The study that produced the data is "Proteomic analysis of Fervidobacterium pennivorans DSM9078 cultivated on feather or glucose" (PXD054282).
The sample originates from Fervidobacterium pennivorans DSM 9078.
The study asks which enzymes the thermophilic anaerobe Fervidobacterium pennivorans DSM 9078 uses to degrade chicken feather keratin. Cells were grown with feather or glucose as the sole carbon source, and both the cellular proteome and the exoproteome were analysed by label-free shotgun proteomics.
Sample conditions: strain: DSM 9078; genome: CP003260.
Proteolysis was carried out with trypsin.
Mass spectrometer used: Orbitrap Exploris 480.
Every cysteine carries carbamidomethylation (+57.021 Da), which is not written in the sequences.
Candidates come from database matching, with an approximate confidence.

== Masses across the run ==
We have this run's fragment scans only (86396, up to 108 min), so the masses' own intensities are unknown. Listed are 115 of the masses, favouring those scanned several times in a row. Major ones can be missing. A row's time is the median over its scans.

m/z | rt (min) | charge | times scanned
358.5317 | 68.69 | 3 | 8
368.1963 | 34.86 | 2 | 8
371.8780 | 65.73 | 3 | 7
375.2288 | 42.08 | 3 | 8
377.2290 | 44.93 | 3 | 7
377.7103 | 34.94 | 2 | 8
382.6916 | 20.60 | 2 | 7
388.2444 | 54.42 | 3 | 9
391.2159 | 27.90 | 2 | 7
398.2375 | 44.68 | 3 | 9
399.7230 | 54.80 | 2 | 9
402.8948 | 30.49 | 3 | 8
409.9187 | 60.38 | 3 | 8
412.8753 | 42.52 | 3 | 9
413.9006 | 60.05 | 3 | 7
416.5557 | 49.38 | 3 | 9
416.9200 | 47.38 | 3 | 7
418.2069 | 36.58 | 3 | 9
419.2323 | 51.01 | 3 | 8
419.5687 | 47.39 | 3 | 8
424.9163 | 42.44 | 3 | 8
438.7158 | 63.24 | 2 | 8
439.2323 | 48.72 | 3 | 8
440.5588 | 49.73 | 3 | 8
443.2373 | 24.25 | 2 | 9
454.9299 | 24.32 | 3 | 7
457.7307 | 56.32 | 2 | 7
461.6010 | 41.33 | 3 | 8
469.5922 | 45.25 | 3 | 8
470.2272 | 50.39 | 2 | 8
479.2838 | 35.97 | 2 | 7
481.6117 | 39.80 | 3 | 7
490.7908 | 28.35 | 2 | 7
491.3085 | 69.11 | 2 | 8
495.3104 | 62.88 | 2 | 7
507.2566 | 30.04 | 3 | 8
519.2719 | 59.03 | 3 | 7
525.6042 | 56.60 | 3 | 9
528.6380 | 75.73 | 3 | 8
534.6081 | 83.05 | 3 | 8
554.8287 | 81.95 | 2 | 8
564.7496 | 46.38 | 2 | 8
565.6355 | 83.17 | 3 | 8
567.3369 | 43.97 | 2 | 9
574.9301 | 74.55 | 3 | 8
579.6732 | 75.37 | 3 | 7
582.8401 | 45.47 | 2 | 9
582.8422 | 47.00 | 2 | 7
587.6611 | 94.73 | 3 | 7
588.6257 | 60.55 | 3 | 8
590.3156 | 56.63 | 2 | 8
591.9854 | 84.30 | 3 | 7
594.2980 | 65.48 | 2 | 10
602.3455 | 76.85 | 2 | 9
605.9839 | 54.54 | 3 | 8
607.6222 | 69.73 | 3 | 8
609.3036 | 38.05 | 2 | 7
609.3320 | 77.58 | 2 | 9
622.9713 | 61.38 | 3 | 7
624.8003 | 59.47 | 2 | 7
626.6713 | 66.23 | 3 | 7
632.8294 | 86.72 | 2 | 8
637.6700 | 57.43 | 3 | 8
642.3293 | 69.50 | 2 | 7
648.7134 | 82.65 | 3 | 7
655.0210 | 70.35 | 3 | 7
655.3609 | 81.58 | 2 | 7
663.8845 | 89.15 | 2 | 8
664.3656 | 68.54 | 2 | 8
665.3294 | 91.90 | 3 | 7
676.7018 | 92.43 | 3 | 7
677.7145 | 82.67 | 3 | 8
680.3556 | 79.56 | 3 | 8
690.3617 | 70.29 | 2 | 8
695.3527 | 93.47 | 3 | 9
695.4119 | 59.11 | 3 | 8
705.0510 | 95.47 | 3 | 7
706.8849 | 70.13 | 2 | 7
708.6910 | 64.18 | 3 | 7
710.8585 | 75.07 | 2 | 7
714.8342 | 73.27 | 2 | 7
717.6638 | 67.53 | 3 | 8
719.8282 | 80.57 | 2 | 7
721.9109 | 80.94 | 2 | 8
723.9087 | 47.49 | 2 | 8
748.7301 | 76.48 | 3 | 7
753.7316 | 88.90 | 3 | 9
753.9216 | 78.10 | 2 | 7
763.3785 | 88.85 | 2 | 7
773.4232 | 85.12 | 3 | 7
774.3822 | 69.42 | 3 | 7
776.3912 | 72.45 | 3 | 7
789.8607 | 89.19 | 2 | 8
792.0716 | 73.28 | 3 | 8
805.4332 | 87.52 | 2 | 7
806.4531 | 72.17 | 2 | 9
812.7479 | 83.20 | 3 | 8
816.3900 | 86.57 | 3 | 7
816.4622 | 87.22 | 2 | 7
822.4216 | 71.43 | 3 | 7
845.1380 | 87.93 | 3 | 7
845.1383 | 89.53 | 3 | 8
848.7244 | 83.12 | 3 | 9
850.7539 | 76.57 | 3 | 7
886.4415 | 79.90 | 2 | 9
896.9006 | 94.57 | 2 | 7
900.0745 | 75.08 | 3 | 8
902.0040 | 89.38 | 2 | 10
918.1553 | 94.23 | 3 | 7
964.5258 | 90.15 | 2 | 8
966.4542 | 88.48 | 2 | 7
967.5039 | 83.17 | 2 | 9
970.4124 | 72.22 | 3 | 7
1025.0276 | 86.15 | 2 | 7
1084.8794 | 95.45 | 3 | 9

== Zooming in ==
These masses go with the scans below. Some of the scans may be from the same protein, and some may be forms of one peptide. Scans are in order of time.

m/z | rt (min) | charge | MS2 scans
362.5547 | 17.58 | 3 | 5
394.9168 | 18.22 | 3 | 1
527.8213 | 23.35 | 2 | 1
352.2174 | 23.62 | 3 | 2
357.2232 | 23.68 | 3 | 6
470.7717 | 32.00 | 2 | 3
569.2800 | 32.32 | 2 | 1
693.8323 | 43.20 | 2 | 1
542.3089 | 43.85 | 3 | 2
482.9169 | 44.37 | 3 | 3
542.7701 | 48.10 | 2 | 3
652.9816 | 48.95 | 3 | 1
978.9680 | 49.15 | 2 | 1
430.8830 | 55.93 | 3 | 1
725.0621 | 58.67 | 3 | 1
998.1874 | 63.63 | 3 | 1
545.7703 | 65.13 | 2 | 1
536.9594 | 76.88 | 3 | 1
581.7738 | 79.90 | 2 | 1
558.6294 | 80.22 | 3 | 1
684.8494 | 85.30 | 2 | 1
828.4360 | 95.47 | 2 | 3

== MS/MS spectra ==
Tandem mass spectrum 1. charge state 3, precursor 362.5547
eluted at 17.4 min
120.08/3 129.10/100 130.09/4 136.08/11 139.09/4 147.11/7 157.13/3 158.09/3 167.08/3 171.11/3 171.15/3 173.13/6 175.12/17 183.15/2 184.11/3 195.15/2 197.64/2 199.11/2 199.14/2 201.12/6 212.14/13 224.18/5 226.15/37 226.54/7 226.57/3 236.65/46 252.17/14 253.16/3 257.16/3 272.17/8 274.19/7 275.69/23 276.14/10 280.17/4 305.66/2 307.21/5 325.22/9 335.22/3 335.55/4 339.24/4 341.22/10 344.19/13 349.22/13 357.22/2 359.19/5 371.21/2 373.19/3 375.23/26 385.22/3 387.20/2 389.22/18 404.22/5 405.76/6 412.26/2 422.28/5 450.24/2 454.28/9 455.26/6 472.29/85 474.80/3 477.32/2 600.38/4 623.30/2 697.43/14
What each peak is: {"175.12": "y1", "274.19": "y2", "375.23": "y3", "472.29": "y4", "236.65": "y4^2+", "600.38": "y5", "697.43": "y6", "349.22": "y6^2+", "405.76": "y7^2+", "276.14": "b2", "389.22": "b3", "158.09": "y1-NH3", "257.16": "y2-NH3", "357.22": "y3-H2O", "454.28": "y4-H2O", "455.26": "y4-NH3", "212.14": "b2-CH4SO", "325.22": "b3-CH4SO", "371.21": "b3-H2O", "422.28": "b4-CH4SO", "341.22": "precursor-CH4SO^3+", "171.11": "int(PT-CO)", "173.13": "int(TV-CO)", "199.11": "int(PT)", "201.12": "int(TV)", "226.15": "int(PK)", "339.24": "int(KIP)"}
Match: M(ox)KIPKPTVR (confidence 99%)

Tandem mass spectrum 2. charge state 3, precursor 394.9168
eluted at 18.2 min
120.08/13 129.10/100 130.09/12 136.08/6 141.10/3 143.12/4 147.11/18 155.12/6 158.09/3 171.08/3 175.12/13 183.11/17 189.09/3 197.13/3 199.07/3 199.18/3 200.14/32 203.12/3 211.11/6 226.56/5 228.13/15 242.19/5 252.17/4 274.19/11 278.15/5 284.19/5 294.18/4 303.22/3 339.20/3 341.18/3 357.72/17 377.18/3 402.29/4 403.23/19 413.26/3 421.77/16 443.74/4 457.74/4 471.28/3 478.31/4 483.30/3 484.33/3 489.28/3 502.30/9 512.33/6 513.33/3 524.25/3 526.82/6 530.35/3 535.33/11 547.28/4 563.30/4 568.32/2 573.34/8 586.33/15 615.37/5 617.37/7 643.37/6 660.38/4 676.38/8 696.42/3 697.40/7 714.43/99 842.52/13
What each peak is: {"147.11": "y1", "303.22": "y2", "402.29": "y3", "530.35": "y4", "617.37": "y5", "714.43": "y6", "357.72": "y6^2+", "842.52": "y7", "421.77": "y7^2+", "478.31": "y8^2+", "535.33": "y9^2+", "228.13": "b2", "129.10": "y1-H2O", "130.09": "y1-NH3", "512.33": "y4-H2O", "696.42": "y6-H2O", "697.40": "y6-NH3", "413.26": "y7-NH3^2+", "526.82": "y9-NH3^2+", "211.11": "b2-NH3", "200.14": "a2", "242.19": "int(IK)", "568.32": "int(PSQVR)"}
Match: LNIKPSQVRK (confidence 99%)

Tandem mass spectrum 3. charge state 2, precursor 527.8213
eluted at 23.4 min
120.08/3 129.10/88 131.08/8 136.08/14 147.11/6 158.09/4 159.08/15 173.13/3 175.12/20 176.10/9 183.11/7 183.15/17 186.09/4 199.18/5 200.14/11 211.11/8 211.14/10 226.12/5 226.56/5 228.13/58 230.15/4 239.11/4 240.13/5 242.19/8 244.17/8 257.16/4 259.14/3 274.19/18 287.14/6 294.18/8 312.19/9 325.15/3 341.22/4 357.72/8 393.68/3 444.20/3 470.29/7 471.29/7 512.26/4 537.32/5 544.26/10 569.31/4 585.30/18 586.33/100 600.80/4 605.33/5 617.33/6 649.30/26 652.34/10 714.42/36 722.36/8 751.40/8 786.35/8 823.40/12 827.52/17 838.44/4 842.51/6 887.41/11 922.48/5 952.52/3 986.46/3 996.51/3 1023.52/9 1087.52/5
Relative to scan 2, this peptide measures about 128.10 Da lighter. Recurring here: scan 2's b2. Moved by the same mass, divided by the ion's charge: that scan's y2 to 175.12 (y1 here), y3 to 274.19 (y2 here), y6 to 586.33 (y5 here), y7 to 714.42 (y6 here), y7^2+ to 357.72 (y6^2+ here).
What each peak is: {"175.12": "y1", "274.19": "y2", "586.33": "y5", "714.42": "y6", "357.72": "y6^2+", "827.52": "y7", "228.13": "b2", "341.22": "b3", "158.09": "y1-NH3", "257.16": "y2-NH3", "569.31": "y5-NH3", "211.11": "b2-NH3", "200.14": "a2"}
Match: LNIKPSQVR (confidence 99%)
Likely interfering peptide: TGQPLTVTHPEM(ox)TR, charge 3, m/z 528.60; its peaks: b2 159.08, b3 287.14, y5 649.30, y7 887.41, y9 1087.52

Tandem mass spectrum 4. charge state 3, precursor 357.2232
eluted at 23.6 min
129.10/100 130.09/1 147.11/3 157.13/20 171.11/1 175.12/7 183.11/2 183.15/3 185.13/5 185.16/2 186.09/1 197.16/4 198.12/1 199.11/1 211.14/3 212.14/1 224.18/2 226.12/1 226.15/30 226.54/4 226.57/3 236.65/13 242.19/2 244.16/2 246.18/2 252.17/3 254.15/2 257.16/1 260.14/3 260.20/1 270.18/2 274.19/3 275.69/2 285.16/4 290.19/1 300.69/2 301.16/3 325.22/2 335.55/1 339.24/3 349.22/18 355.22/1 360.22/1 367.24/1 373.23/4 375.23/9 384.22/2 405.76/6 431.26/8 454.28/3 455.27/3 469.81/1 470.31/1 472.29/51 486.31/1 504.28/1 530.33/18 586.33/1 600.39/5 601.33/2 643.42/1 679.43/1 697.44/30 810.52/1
Against scan 1, this peptide measures about 15.99 Da lighter. Shared peaks include scan 1's y2, y3, y4, y4^2+, y5, y6, y6^2+ and y7^2+. Moved by the same mass: scan 1's b2 to 260.14, b3 to 373.23.
What each peak is: {"175.12": "y1", "274.19": "y2", "375.23": "y3", "472.29": "y4", "236.65": "y4^2+", "600.39": "y5", "300.69": "y5^2+", "697.44": "y6", "349.22": "y6^2+", "810.52": "y7", "405.76": "y7^2+", "469.81": "y8^2+", "260.14": "b2", "373.23": "b3", "257.16": "y2-NH3", "454.28": "y4-H2O", "679.43": "y6-H2O", "355.22": "b3-H2O", "339.24": "int(KIP)"}
Match: MKIPKPTVR (confidence 99%)

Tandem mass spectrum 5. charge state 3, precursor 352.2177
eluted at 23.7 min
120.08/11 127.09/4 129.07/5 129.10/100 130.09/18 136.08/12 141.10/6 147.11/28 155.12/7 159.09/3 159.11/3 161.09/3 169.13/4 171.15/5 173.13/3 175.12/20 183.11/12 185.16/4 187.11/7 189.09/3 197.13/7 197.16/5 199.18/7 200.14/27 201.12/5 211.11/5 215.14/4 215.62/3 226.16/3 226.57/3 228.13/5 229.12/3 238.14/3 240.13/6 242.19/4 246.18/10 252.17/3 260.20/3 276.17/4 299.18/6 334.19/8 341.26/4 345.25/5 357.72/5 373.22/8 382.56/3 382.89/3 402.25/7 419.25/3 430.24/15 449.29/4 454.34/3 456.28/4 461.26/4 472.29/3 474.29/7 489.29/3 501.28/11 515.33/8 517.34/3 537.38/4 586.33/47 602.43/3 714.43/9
Same neutral mass as scan 3, in a different charge state and at about the same time. Shared peaks include that scan's b2, y1, y5, y6 and y6^2+.
What each peak is: {"175.12": "y1", "402.25": "y3", "586.33": "y5", "714.43": "y6", "357.72": "y6^2+", "228.13": "b2", "211.11": "b2-NH3", "226.16": "b4-H2O^2+", "200.14": "a2"}
Match: LNIKPSQVR (confidence 98%)

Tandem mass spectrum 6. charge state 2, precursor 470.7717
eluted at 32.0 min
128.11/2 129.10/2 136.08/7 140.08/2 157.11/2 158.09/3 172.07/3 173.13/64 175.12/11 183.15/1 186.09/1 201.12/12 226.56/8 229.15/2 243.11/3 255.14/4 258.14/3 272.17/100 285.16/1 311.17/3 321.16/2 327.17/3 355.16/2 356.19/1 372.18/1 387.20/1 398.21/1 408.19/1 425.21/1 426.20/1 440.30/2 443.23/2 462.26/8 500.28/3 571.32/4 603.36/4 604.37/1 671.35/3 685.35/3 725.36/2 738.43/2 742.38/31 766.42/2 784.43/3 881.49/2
What each peak is: {"175.12": "y1", "671.35": "y5", "784.43": "y6", "440.30": "b4", "603.36": "b5", "766.42": "b6", "157.11": "y1-H2O", "158.09": "y1-NH3", "321.16": "y2-NH3", "738.43": "a6", "462.26": "precursor-NH3^2+", "136.08": "immonium Y"}
Match: RLGLYYR (confidence 90%)
Likely interfering peptide: SLGNAIDPR, charge 2, m/z 471.75; its peaks: b2 201.12, b3 258.14, y2 272.17, b4 372.18, y3 387.20, b5 443.23, y4 500.28, y5 571.32, y7 742.38

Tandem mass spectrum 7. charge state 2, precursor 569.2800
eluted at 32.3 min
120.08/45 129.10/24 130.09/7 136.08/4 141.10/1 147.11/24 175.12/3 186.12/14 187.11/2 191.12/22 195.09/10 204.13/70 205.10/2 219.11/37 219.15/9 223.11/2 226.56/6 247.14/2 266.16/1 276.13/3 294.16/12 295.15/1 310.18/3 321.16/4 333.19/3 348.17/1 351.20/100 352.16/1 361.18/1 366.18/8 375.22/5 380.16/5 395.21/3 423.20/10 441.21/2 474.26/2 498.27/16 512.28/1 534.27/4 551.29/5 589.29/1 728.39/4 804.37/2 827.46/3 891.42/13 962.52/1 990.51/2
What each peak is: {"175.12": "y1", "361.18": "y3", "474.26": "y4", "589.29": "y5", "295.15": "y5^2+", "804.37": "y7", "891.42": "y8", "247.14": "b2", "219.15": "a2", "120.08": "immonium F"}
Match: FVSSQDIADR (confidence 80%)

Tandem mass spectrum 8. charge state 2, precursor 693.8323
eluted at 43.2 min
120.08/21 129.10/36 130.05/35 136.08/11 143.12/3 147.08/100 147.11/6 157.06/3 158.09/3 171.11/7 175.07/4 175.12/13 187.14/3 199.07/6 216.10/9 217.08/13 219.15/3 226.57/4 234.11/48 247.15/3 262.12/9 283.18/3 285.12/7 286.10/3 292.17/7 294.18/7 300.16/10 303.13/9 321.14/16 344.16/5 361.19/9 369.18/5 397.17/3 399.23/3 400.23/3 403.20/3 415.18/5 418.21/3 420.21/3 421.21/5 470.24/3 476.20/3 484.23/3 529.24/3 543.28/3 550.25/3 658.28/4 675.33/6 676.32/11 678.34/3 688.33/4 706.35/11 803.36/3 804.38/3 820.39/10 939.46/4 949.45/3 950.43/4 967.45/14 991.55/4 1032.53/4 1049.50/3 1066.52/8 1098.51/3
What each peak is: {"147.08": "y1", "234.11": "y2", "321.14": "y3", "420.21": "y4", "292.17": "b2", "421.21": "b3", "550.25": "b4", "706.35": "b6", "820.39": "b7", "967.45": "b8", "484.23": "b8^2+", "1066.52": "b9", "130.05": "y1-NH3", "216.10": "y2-H2O", "217.08": "y2-NH3", "303.13": "y3-H2O", "403.20": "b3-H2O", "688.33": "b6-H2O", "803.36": "b7-NH3", "949.45": "b8-H2O", "950.43": "b8-NH3", "1049.50": "b9-NH3", "678.34": "a6", "939.46": "a8", "157.06": "int(SS-H2O)", "175.07": "int(SS)", "219.15": "int(FV-CO)", "247.15": "int(FV)", "262.12": "int(NF)", "361.19": "int(VNF)", "415.18": "int(EEGV)", "418.21": "int(GVNF)", "120.08": "immonium F", "136.08": "immonium Y"}
Match: YKEEGVNFVSSQ (confidence 98%)

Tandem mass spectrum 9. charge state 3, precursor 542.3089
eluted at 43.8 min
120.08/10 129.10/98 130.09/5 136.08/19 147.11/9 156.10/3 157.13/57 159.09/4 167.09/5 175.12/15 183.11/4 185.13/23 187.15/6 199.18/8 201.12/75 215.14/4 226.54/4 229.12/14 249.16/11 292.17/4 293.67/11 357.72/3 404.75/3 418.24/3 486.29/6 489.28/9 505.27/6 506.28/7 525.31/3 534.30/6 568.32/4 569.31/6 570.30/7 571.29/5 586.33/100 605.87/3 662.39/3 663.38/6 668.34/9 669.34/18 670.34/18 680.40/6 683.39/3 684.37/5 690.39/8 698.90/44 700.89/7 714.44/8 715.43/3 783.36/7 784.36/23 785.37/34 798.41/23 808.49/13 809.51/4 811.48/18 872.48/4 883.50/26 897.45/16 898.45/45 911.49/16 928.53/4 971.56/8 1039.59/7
Relative to scan 5, this peptide measures about 570.27 Da heavier. The peaks in common include scan 5's y1, y5 and y6^2+. Shifted by that mass: that scan's b2 to 798.41 (b7 here).
What each peak is: {"175.12": "y1", "489.28": "y4", "586.33": "y5", "293.67": "y5^2+", "357.72": "y6^2+", "605.87": "y10^2+", "663.38": "y11^2+", "698.90": "y12^2+", "229.12": "b2", "798.41": "b7", "911.49": "b8", "1039.59": "b9", "568.32": "y5-H2O", "690.39": "y12-NH3^2+", "201.12": "a2", "883.50": "a8"}
Match: DIADRLNIKPSQVR (confidence 99%)

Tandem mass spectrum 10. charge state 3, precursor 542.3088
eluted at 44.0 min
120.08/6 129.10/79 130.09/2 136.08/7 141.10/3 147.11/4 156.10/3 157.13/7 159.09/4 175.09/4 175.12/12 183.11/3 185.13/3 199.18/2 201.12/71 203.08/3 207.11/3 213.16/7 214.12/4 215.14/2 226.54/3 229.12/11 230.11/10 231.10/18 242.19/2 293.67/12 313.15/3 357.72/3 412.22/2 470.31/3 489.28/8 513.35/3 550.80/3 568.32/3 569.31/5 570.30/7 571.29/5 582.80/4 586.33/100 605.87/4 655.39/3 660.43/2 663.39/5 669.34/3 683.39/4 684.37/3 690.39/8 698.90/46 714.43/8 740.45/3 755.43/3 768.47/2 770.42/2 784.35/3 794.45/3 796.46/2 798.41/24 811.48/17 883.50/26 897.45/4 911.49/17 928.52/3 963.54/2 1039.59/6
Same precursor as scan 9 and at about the same time. The peaks in common include that scan's y1, y4, y5, y5^2+, y6^2+, y10^2+, y11^2+ and y12^2+.
What each peak is: {"175.12": "y1", "489.28": "y4", "586.33": "y5", "293.67": "y5^2+", "714.43": "y6", "357.72": "y6^2+", "605.87": "y10^2+", "663.39": "y11^2+", "698.90": "y12^2+", "229.12": "b2", "571.29": "b5", "798.41": "b7", "911.49": "b8", "1039.59": "b9", "568.32": "y5-H2O", "569.31": "y5-NH3", "690.39": "y12-NH3^2+", "201.12": "a2", "770.42": "a7", "883.50": "a8", "157.13": "int(IA-CO)", "185.13": "int(IA)", "242.19": "int(IK)", "313.15": "int(PSQ)", "412.22": "int(PSQV)"}
Match: DIADRLNIKPSQVR (confidence 99%)

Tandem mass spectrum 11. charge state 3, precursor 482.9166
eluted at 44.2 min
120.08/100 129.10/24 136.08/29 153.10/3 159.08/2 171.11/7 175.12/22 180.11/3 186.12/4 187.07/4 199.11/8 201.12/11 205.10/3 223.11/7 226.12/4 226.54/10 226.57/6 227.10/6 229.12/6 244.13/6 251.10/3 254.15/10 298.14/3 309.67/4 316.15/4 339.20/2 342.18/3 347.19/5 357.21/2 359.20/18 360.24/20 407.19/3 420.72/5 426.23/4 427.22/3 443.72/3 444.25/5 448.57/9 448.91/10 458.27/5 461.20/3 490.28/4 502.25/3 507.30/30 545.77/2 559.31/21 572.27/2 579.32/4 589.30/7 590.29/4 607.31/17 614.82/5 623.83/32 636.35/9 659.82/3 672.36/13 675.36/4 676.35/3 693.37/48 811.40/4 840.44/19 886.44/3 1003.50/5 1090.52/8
What each peak is: {"175.12": "y1", "360.24": "y3", "507.30": "y4", "254.15": "y4^2+", "636.35": "y5", "693.37": "y6", "347.19": "y6^2+", "840.44": "y7", "420.72": "y7^2+", "1003.50": "y8", "502.25": "y8^2+", "1090.52": "y9", "545.77": "y9^2+", "659.82": "y11^2+", "244.13": "b2", "357.21": "b3", "444.25": "b4", "607.31": "b5", "811.40": "b7", "490.28": "y4-NH3", "309.67": "y5-H2O^2+", "675.36": "y6-H2O", "676.35": "y6-NH3", "226.12": "b2-H2O", "227.10": "b2-NH3", "339.20": "b3-H2O", "426.23": "b4-H2O", "427.22": "b4-NH3", "589.30": "b5-H2O", "579.32": "a5", "159.08": "int(GE-CO)", "186.12": "int(GK)", "187.07": "int(GE)", "201.12": "int(LS)", "205.10": "int(FG)", "223.11": "int(SY-CO)", "229.12": "int(DL)", "251.10": "int(SY)", "298.14": "int(DLS-H2O)", "316.15": "int(DLS)", "120.08": "immonium F", "136.08": "immonium Y"}
Match: KDLSYFGEFGKR (confidence 99%)

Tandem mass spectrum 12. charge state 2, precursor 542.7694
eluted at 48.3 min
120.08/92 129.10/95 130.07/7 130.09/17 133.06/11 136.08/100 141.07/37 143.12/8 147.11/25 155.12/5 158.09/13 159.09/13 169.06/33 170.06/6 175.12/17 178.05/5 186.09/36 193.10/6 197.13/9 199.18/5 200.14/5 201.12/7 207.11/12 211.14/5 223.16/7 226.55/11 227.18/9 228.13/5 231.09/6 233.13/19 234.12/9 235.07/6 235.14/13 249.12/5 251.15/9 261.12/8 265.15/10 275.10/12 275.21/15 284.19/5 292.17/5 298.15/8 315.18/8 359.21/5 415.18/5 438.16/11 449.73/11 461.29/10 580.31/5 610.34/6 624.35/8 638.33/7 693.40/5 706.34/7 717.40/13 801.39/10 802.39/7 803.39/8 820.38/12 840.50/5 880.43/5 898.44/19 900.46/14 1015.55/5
What each peak is: {"265.15": "y2", "292.17": "b2", "706.34": "b6", "820.38": "b7", "802.39": "b7-H2O", "415.18": "int(EEGV)", "120.08": "immonium F", "136.08": "immonium Y"}
Match: YKEEGVNFV (confidence 25%)

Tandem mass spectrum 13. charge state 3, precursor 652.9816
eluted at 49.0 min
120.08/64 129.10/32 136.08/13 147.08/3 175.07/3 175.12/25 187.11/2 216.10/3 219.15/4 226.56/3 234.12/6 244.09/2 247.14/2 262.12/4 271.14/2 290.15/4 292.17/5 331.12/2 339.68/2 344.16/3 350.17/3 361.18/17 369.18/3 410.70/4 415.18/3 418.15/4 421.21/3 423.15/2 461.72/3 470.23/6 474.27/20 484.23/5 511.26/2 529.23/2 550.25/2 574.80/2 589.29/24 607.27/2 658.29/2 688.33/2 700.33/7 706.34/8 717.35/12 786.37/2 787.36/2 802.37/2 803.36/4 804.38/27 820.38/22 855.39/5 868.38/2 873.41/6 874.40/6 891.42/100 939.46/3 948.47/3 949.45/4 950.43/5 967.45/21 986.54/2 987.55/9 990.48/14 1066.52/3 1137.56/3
Against scan 8, this peptide measures about 570.27 Da heavier. The peaks in common include scan 8's b2, b3, b4, b6, b7, b8, b8^2+ and b9. Moved by the same mass: that scan's y1 to 717.35 (y6 here), y2 to 804.38 (y7 here), y3 to 891.42 (y8 here), y4 to 990.48 (y9 here).
What each peak is: {"175.12": "y1", "290.15": "y2", "361.18": "y3", "474.27": "y4", "589.29": "y5", "717.35": "y6", "804.38": "y7", "891.42": "y8", "990.48": "y9", "1137.56": "y10", "292.17": "b2", "421.21": "b3", "550.25": "b4", "607.27": "b5", "706.34": "b6", "820.38": "b7", "410.70": "b7^2+", "967.45": "b8", "484.23": "b8^2+", "1066.52": "b9", "344.16": "y3-NH3", "700.33": "y6-NH3", "350.17": "y6-H2O^2+", "786.37": "y7-H2O", "787.36": "y7-NH3", "873.41": "y8-H2O", "874.40": "y8-NH3", "688.33": "b6-H2O", "802.37": "b7-H2O", "803.36": "b7-NH3", "949.45": "b8-H2O", "950.43": "b8-NH3", "939.46": "a8", "147.08": "int(SS-CO)", "175.07": "int(SS)", "187.11": "int(VS)", "216.10": "int(SQ)", "219.15": "int(FV-CO)", "234.12": "int(NF-CO)", "244.09": "int(QD)", "247.14": "int(FV)", "262.12": "int(NF)", "271.14": "int(GVN)", "331.12": "int(SQD)", "415.18": "int(EEGV)", "120.08": "immonium F", "136.08": "immonium Y"}
Match: YKEEGVNFVSSQDIADR (confidence 98%)

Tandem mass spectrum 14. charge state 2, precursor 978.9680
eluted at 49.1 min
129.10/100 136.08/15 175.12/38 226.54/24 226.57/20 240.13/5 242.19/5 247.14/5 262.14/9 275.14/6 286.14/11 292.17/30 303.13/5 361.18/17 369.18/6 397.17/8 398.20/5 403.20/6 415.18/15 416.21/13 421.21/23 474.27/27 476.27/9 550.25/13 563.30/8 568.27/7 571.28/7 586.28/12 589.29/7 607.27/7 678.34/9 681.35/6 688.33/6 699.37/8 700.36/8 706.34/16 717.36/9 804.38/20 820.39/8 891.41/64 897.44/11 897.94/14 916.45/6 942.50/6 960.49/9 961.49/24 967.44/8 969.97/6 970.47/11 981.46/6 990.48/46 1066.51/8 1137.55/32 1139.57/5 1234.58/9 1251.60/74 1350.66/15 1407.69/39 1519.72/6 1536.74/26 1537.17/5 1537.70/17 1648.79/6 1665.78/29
The same neutral mass as scan 13, in a different charge state and at about the same time. Recurring here: scan 13's y3, y4, y5, y6, y7, y8, y9 and y10.
What each peak is: {"175.12": "y1", "361.18": "y3", "474.27": "y4", "589.29": "y5", "717.36": "y6", "804.38": "y7", "891.41": "y8", "990.48": "y9", "1137.55": "y10", "1251.60": "y11", "1350.66": "y12", "1407.69": "y13", "1536.74": "y14", "1665.78": "y15", "897.44": "y16^2+", "292.17": "b2", "421.21": "b3", "550.25": "b4", "607.27": "b5", "706.34": "b6", "820.39": "b7", "967.44": "b8", "1066.51": "b9", "571.28": "y5-H2O", "1234.58": "y11-NH3", "1519.72": "y14-NH3", "275.14": "b2-NH3", "403.20": "b3-H2O", "688.33": "b6-H2O", "568.27": "b10-H2O^2+", "678.34": "a6", "969.97": "precursor-H2O^2+", "247.14": "int(FV)", "286.14": "int(EGV)", "303.13": "int(SSQ)", "415.18": "int(EEGV)", "136.08": "immonium Y", "897.94": "y16^2+ M+1", "970.47": "precursor-H2O^2+ M+1"}
Match: YKEEGVNFVSSQDIADR (confidence 99%)

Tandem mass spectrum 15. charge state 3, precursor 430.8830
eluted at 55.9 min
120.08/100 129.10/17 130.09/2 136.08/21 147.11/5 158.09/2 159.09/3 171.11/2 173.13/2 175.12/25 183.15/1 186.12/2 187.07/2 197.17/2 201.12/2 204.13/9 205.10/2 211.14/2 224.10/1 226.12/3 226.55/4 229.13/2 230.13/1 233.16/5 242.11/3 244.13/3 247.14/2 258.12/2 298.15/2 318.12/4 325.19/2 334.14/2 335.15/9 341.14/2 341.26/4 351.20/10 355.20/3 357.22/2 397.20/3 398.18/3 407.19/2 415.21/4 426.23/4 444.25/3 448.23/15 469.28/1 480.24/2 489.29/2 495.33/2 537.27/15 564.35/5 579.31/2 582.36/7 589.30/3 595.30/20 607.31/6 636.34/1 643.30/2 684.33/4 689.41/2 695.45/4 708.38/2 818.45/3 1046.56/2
Relative to scan 11, the neutral mass is about 156.10 Da lighter. The peaks in common include that scan's b2, b3, b4 and b5. Shifted by that mass: scan 11's y3 to 204.13 (y2 here), y4 to 351.20 (y3 here), y5 to 480.24 (y4 here), y6 to 537.27 (y5 here), y7 to 684.33 (y6 here).
What each peak is: {"147.11": "y1", "204.13": "y2", "351.20": "y3", "480.24": "y4", "537.27": "y5", "684.33": "y6", "244.13": "b2", "357.22": "b3", "444.25": "b4", "607.31": "b5", "129.10": "y1-H2O", "130.09": "y1-NH3", "186.12": "y2-H2O", "226.12": "b2-H2O", "426.23": "b4-H2O", "589.30": "b5-H2O", "397.20": "b7-H2O^2+", "579.31": "a5", "173.13": "int(LS-CO)", "187.07": "int(GE)", "201.12": "int(LS)", "205.10": "int(FG)", "334.14": "int(FGE)", "120.08": "immonium F", "136.08": "immonium Y"}
Match: KDLSYFGEFGK (confidence 99%)
Likely interfering peptide: KVIPGSLFICR, charge 3, m/z 430.58; its peaks: y1 175.12, y2 335.15, b3 341.26, y3 448.23, b5 495.33, b6 582.36, y4 595.30, b7 695.45, y5 708.38

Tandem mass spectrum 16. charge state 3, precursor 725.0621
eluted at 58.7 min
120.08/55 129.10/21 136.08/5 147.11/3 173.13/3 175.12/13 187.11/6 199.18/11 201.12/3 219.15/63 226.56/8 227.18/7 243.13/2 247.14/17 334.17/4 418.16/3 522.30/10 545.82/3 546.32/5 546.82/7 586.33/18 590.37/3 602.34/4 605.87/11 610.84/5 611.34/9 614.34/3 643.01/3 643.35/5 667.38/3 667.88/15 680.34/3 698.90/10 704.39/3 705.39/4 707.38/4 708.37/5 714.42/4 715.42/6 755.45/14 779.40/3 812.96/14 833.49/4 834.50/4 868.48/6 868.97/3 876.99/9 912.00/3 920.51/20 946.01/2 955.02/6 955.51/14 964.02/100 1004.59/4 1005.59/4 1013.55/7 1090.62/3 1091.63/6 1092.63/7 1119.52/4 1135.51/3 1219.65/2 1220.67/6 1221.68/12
Compared with scan 9, this peptide measures about 548.26 Da heavier. The peaks in common include that scan's y1, y5, y10^2+ and y12^2+.
What each peak is: {"175.12": "y1", "586.33": "y5", "714.42": "y6", "605.87": "y10^2+", "698.90": "y12^2+", "755.45": "y13^2+", "812.96": "y14^2+", "876.99": "y15^2+", "920.51": "y16^2+", "964.02": "y17^2+", "643.01": "y17^3+", "1013.55": "y18^2+", "247.14": "b2", "334.17": "b3", "868.48": "y15-NH3^2+", "912.00": "y16-NH3^2+", "955.02": "y17-H2O^2+", "955.51": "y17-NH3^2+", "219.15": "a2", "187.11": "int(VS)", "418.16": "int(SSQD)", "120.08": "immonium F", "643.35": "y17^3+ M+1"}
Match: FVSSQDIADRLNIKPSQVR (confidence 99%)

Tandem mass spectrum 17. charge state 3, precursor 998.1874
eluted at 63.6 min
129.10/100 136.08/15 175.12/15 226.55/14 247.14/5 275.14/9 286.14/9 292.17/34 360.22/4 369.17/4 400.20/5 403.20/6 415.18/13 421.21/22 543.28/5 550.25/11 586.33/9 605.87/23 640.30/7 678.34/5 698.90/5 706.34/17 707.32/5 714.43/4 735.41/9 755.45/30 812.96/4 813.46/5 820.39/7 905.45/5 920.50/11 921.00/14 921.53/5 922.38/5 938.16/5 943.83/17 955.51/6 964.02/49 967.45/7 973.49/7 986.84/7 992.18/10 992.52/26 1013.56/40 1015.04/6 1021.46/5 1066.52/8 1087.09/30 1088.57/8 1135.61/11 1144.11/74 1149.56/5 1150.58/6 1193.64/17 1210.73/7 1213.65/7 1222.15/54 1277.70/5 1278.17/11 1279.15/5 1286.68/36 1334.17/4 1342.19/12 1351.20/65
Against scan 16, the neutral mass is about 819.38 Da heavier. Recurring here: that scan's y6, y10^2+, y12^2+, y13^2+, y14^2+, y16^2+, y17^2+ and y18^2+. Moved by the same mass, divided by the ion's charge: that scan's b2 to 1066.52 (b9 here), y15^2+ to 1286.68 (y23^2+ here).
What each peak is: {"175.12": "y1", "586.33": "y5", "714.43": "y6", "1210.73": "y10", "605.87": "y10^2+", "698.90": "y12^2+", "755.45": "y13^2+", "812.96": "y14^2+", "920.50": "y16^2+", "964.02": "y17^2+", "1013.56": "y18^2+", "1087.09": "y19^2+", "1144.11": "y20^2+", "1193.64": "y21^2+", "1222.15": "y22^2+", "1286.68": "y23^2+", "1351.20": "y24^2+", "943.83": "y25^3+", "292.17": "b2", "421.21": "b3", "550.25": "b4", "706.34": "b6", "820.39": "b7", "967.45": "b8", "1066.52": "b9", "955.51": "y17-NH3^2+", "1135.61": "y20-NH3^2+", "1213.65": "y22-NH3^2+", "1278.17": "y23-NH3^2+", "1342.19": "y24-H2O^2+", "275.14": "b2-NH3", "403.20": "b3-H2O", "678.34": "a6", "992.18": "precursor-H2O^3+", "992.52": "precursor-NH3^3+", "247.14": "int(FV)", "286.14": "int(EGV)", "415.18": "int(EEGV)", "136.08": "immonium Y", "813.46": "y14^2+ M+1", "921.00": "y16^2+ M+1"}
Match: YKEEGVNFVSSQDIADRLNIKPSQVR (confidence 99%)

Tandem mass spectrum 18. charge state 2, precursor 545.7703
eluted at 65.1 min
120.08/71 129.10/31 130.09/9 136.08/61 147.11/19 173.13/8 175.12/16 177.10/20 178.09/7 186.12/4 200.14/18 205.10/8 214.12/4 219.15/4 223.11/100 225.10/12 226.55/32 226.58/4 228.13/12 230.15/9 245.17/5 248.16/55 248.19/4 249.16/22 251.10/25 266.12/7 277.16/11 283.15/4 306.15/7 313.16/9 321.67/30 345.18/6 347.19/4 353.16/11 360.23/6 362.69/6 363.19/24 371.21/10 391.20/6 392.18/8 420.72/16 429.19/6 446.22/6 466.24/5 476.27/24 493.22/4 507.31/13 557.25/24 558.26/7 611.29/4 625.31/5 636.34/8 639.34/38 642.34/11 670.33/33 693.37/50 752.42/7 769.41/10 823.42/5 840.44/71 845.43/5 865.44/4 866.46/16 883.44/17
Compared with scan 11, this peptide measures about 356.20 Da lighter. Shared peaks include scan 11's y1, y3, y4, y5, y6, y6^2+, y7 and y7^2+. Moved by the same mass: that scan's b5 to 251.10 (b2 here).
What each peak is: {"175.12": "y1", "360.23": "y3", "507.31": "y4", "636.34": "y5", "693.37": "y6", "347.19": "y6^2+", "840.44": "y7", "420.72": "y7^2+", "251.10": "b2", "823.42": "y7-NH3", "223.11": "a2", "177.10": "int(FG-CO)", "186.12": "int(GK)", "205.10": "int(FG)", "120.08": "immonium F", "136.08": "immonium Y"}
Match: SYFGEFGKR (confidence 99%)

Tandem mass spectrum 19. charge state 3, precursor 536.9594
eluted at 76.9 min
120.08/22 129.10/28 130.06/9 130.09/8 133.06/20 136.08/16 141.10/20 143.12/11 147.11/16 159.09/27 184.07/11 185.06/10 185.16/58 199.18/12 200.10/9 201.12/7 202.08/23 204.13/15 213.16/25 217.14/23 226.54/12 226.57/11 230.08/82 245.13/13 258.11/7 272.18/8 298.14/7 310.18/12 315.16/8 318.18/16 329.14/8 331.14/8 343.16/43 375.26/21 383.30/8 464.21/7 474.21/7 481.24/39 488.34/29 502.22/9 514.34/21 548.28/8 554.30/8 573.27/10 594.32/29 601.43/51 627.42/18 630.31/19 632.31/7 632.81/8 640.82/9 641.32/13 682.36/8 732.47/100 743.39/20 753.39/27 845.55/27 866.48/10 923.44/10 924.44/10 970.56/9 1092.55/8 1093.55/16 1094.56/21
What each peak is: {"147.11": "y1", "310.18": "y2", "554.30": "y4", "682.36": "y5", "753.39": "y6", "866.48": "y7", "630.31": "b6", "743.39": "b7", "129.10": "y1-H2O", "130.09": "y1-NH3", "136.08": "immonium Y"}
Match: LKASDDIIAQMLYK (confidence 90%)

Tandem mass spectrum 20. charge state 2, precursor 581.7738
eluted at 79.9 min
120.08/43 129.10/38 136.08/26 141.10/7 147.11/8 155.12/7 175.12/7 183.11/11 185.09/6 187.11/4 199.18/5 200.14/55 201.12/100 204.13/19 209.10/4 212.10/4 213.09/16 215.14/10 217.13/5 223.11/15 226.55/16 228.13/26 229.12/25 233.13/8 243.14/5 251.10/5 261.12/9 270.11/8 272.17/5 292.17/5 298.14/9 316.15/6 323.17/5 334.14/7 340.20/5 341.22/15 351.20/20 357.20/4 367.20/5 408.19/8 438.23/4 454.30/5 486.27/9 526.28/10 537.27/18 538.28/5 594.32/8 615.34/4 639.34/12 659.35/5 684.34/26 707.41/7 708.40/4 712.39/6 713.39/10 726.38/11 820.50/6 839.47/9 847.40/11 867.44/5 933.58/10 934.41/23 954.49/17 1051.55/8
Relative to scan 15, this peptide measures about 128.09 Da lighter. Recurring here: that scan's y1, y2, y3, y5 and y6. Moved by the same mass: scan 15's b3 to 229.12 (b2 here), b4 to 316.15 (b3 here).
What each peak is: {"147.11": "y1", "204.13": "y2", "351.20": "y3", "537.27": "y5", "684.34": "y6", "847.40": "y7", "229.12": "b2", "316.15": "b3", "129.10": "y1-H2O", "187.11": "y2-NH3", "298.14": "b3-H2O", "201.12": "a2", "334.14": "int(FGE)", "120.08": "immonium F", "136.08": "immonium Y"}
Match: DLSYFGEFGK (confidence 99%)

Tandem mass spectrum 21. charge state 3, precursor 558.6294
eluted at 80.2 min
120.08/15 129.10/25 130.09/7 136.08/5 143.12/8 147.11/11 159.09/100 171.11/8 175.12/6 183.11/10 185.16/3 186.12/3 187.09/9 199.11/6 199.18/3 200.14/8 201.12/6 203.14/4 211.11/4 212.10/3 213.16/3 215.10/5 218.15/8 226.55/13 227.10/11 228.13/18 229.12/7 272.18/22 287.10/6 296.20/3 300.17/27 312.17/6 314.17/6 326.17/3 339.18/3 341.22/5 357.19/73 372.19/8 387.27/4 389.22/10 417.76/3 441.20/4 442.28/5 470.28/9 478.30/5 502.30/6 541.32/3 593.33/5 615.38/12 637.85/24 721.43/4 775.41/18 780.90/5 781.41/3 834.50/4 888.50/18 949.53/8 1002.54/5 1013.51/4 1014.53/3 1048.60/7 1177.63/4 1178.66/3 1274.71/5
What each peak is: {"147.11": "y1", "218.15": "y2", "478.30": "y4", "593.33": "y5", "721.43": "y6", "834.50": "y7", "417.76": "y7^2+", "949.53": "y8", "1048.60": "y9", "1177.63": "y10", "1274.71": "y11", "637.85": "y11^2+", "780.90": "y14^2+", "228.13": "b2", "129.10": "y1-H2O", "130.09": "y1-NH3", "201.12": "y2-NH3", "211.11": "b2-NH3", "200.14": "a2", "287.10": "int(NGN(deam))", "326.17": "int(PEV)", "441.20": "int(N(deam)PEV)", "120.08": "immonium F"}
Match: LNGN(deam)PEVDLKDFLAK (confidence 65%); or LN(deam)GNPEVDLKDFLAK (confidence 25%)
Too few site-determining ions to place the modification firmly.

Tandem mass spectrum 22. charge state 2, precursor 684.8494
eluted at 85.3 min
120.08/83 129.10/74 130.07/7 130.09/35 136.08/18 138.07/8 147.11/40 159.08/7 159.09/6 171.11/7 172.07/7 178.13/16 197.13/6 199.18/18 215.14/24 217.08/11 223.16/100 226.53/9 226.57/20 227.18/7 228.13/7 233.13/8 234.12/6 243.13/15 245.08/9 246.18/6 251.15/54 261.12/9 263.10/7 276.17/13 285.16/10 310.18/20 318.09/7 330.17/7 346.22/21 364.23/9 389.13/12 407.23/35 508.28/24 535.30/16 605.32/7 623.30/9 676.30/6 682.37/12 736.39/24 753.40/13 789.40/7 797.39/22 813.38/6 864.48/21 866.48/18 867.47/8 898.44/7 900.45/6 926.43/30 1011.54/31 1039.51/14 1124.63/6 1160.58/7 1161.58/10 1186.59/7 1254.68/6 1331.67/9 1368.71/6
What each peak is: {"147.11": "y1", "310.18": "y2", "682.37": "y5", "753.40": "y6", "866.48": "y7", "605.32": "y10^2+", "159.08": "b2", "389.13": "b4", "129.10": "y1-H2O", "130.09": "y1-NH3", "136.08": "immonium Y"}
Match: ASDDIIAQMLYK picked at isotope +1 (confidence 99%)

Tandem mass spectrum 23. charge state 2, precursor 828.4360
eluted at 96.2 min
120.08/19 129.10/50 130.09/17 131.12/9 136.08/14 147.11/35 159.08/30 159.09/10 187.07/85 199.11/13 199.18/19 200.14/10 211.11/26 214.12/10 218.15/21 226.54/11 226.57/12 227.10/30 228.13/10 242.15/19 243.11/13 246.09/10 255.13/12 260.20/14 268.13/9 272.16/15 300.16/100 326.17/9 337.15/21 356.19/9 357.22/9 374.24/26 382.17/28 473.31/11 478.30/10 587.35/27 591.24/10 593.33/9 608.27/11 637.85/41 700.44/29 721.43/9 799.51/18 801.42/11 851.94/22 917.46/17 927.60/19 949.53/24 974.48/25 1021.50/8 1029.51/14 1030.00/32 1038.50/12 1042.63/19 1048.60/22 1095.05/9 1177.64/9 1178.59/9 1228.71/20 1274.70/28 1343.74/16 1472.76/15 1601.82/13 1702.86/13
What each peak is: {"147.11": "y1", "218.15": "y2", "478.30": "y4", "593.33": "y5", "721.43": "y6", "949.53": "y8", "1048.60": "y9", "1177.64": "y10", "1274.70": "y11", "637.85": "y11^2+", "211.11": "b2", "268.13": "b3", "382.17": "b4", "608.27": "b6", "129.10": "y1-H2O", "130.09": "y1-NH3", "200.14": "y2-H2O", "591.24": "b6-NH3", "326.17": "int(PEV)", "120.08": "immonium F"}
Match: LN(-nh3)GNPEVDLKDFLAK (confidence 40%); or LNGN(-nh3)PEVDLKDFLAK (confidence 30%)
Too few site-determining ions to place the modification firmly.

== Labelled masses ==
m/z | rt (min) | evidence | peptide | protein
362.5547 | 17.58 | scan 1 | M(ox)KIPKPTVR | rex
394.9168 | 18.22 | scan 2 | LNIKPSQVRK | rex
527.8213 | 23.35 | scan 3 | LNIKPSQVR | rex
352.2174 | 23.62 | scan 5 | LNIKPSQVR | rex
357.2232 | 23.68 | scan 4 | MKIPKPTVR | rex
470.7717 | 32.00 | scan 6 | RLGLYYR | rex
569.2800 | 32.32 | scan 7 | FVSSQDIADR (uncertain) | rex, if the peptide is right
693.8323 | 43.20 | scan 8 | YKEEGVNFVSSQ | rex
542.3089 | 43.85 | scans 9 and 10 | DIADRLNIKPSQVR | rex
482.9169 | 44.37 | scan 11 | KDLSYFGEFGKR | rex
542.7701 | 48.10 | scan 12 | YKEEGVNFV (only a guess) | rex, if the peptide is right
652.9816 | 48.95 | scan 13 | YKEEGVNFVSSQDIADR | rex
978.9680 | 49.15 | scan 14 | YKEEGVNFVSSQDIADR | rex
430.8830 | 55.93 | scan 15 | KDLSYFGEFGK | rex
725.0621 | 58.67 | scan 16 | FVSSQDIADRLNIKPSQVR | rex
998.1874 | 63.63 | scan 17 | YKEEGVNFVSSQDIADRLNIKPSQVR | rex
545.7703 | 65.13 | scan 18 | SYFGEFGKR | rex
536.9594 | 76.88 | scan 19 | LKASDDIIAQMLYK | Uncharacterized protein (H9UCY1)
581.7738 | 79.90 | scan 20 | DLSYFGEFGK | rex
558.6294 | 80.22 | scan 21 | LNGN(deam)PEVDLKDFLAK (site uncertain) | Uncharacterized protein (H9UCY1)
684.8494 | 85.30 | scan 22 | ASDDIIAQMLYK picked at isotope +1 | Uncharacterized protein (H9UCY1)
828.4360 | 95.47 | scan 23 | LN(-nh3)GNPEVDLKDFLAK (only a guess) | Uncharacterized protein (H9UCY1), if the peptide is right

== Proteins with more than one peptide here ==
- Scans 1, 2, 3, 4, 5, 6, 8, 9, 10, 11, 13, 14, 15, 16, 17, 18 and 20: 13 peptides of Redox-sensing transcriptional repressor Rex (rex, H9UBS4). These scans cover residues 1-16 and 21-58 of its 214 residues. Scans 7 and 12 may belong here too.
- Scans 19, 21 and 22: 3 peptides of Uncharacterized protein (Ferpe_1297, H9UCY1). These scans cover residues 24-52 of its 83 residues. Scan 23 may belong here too.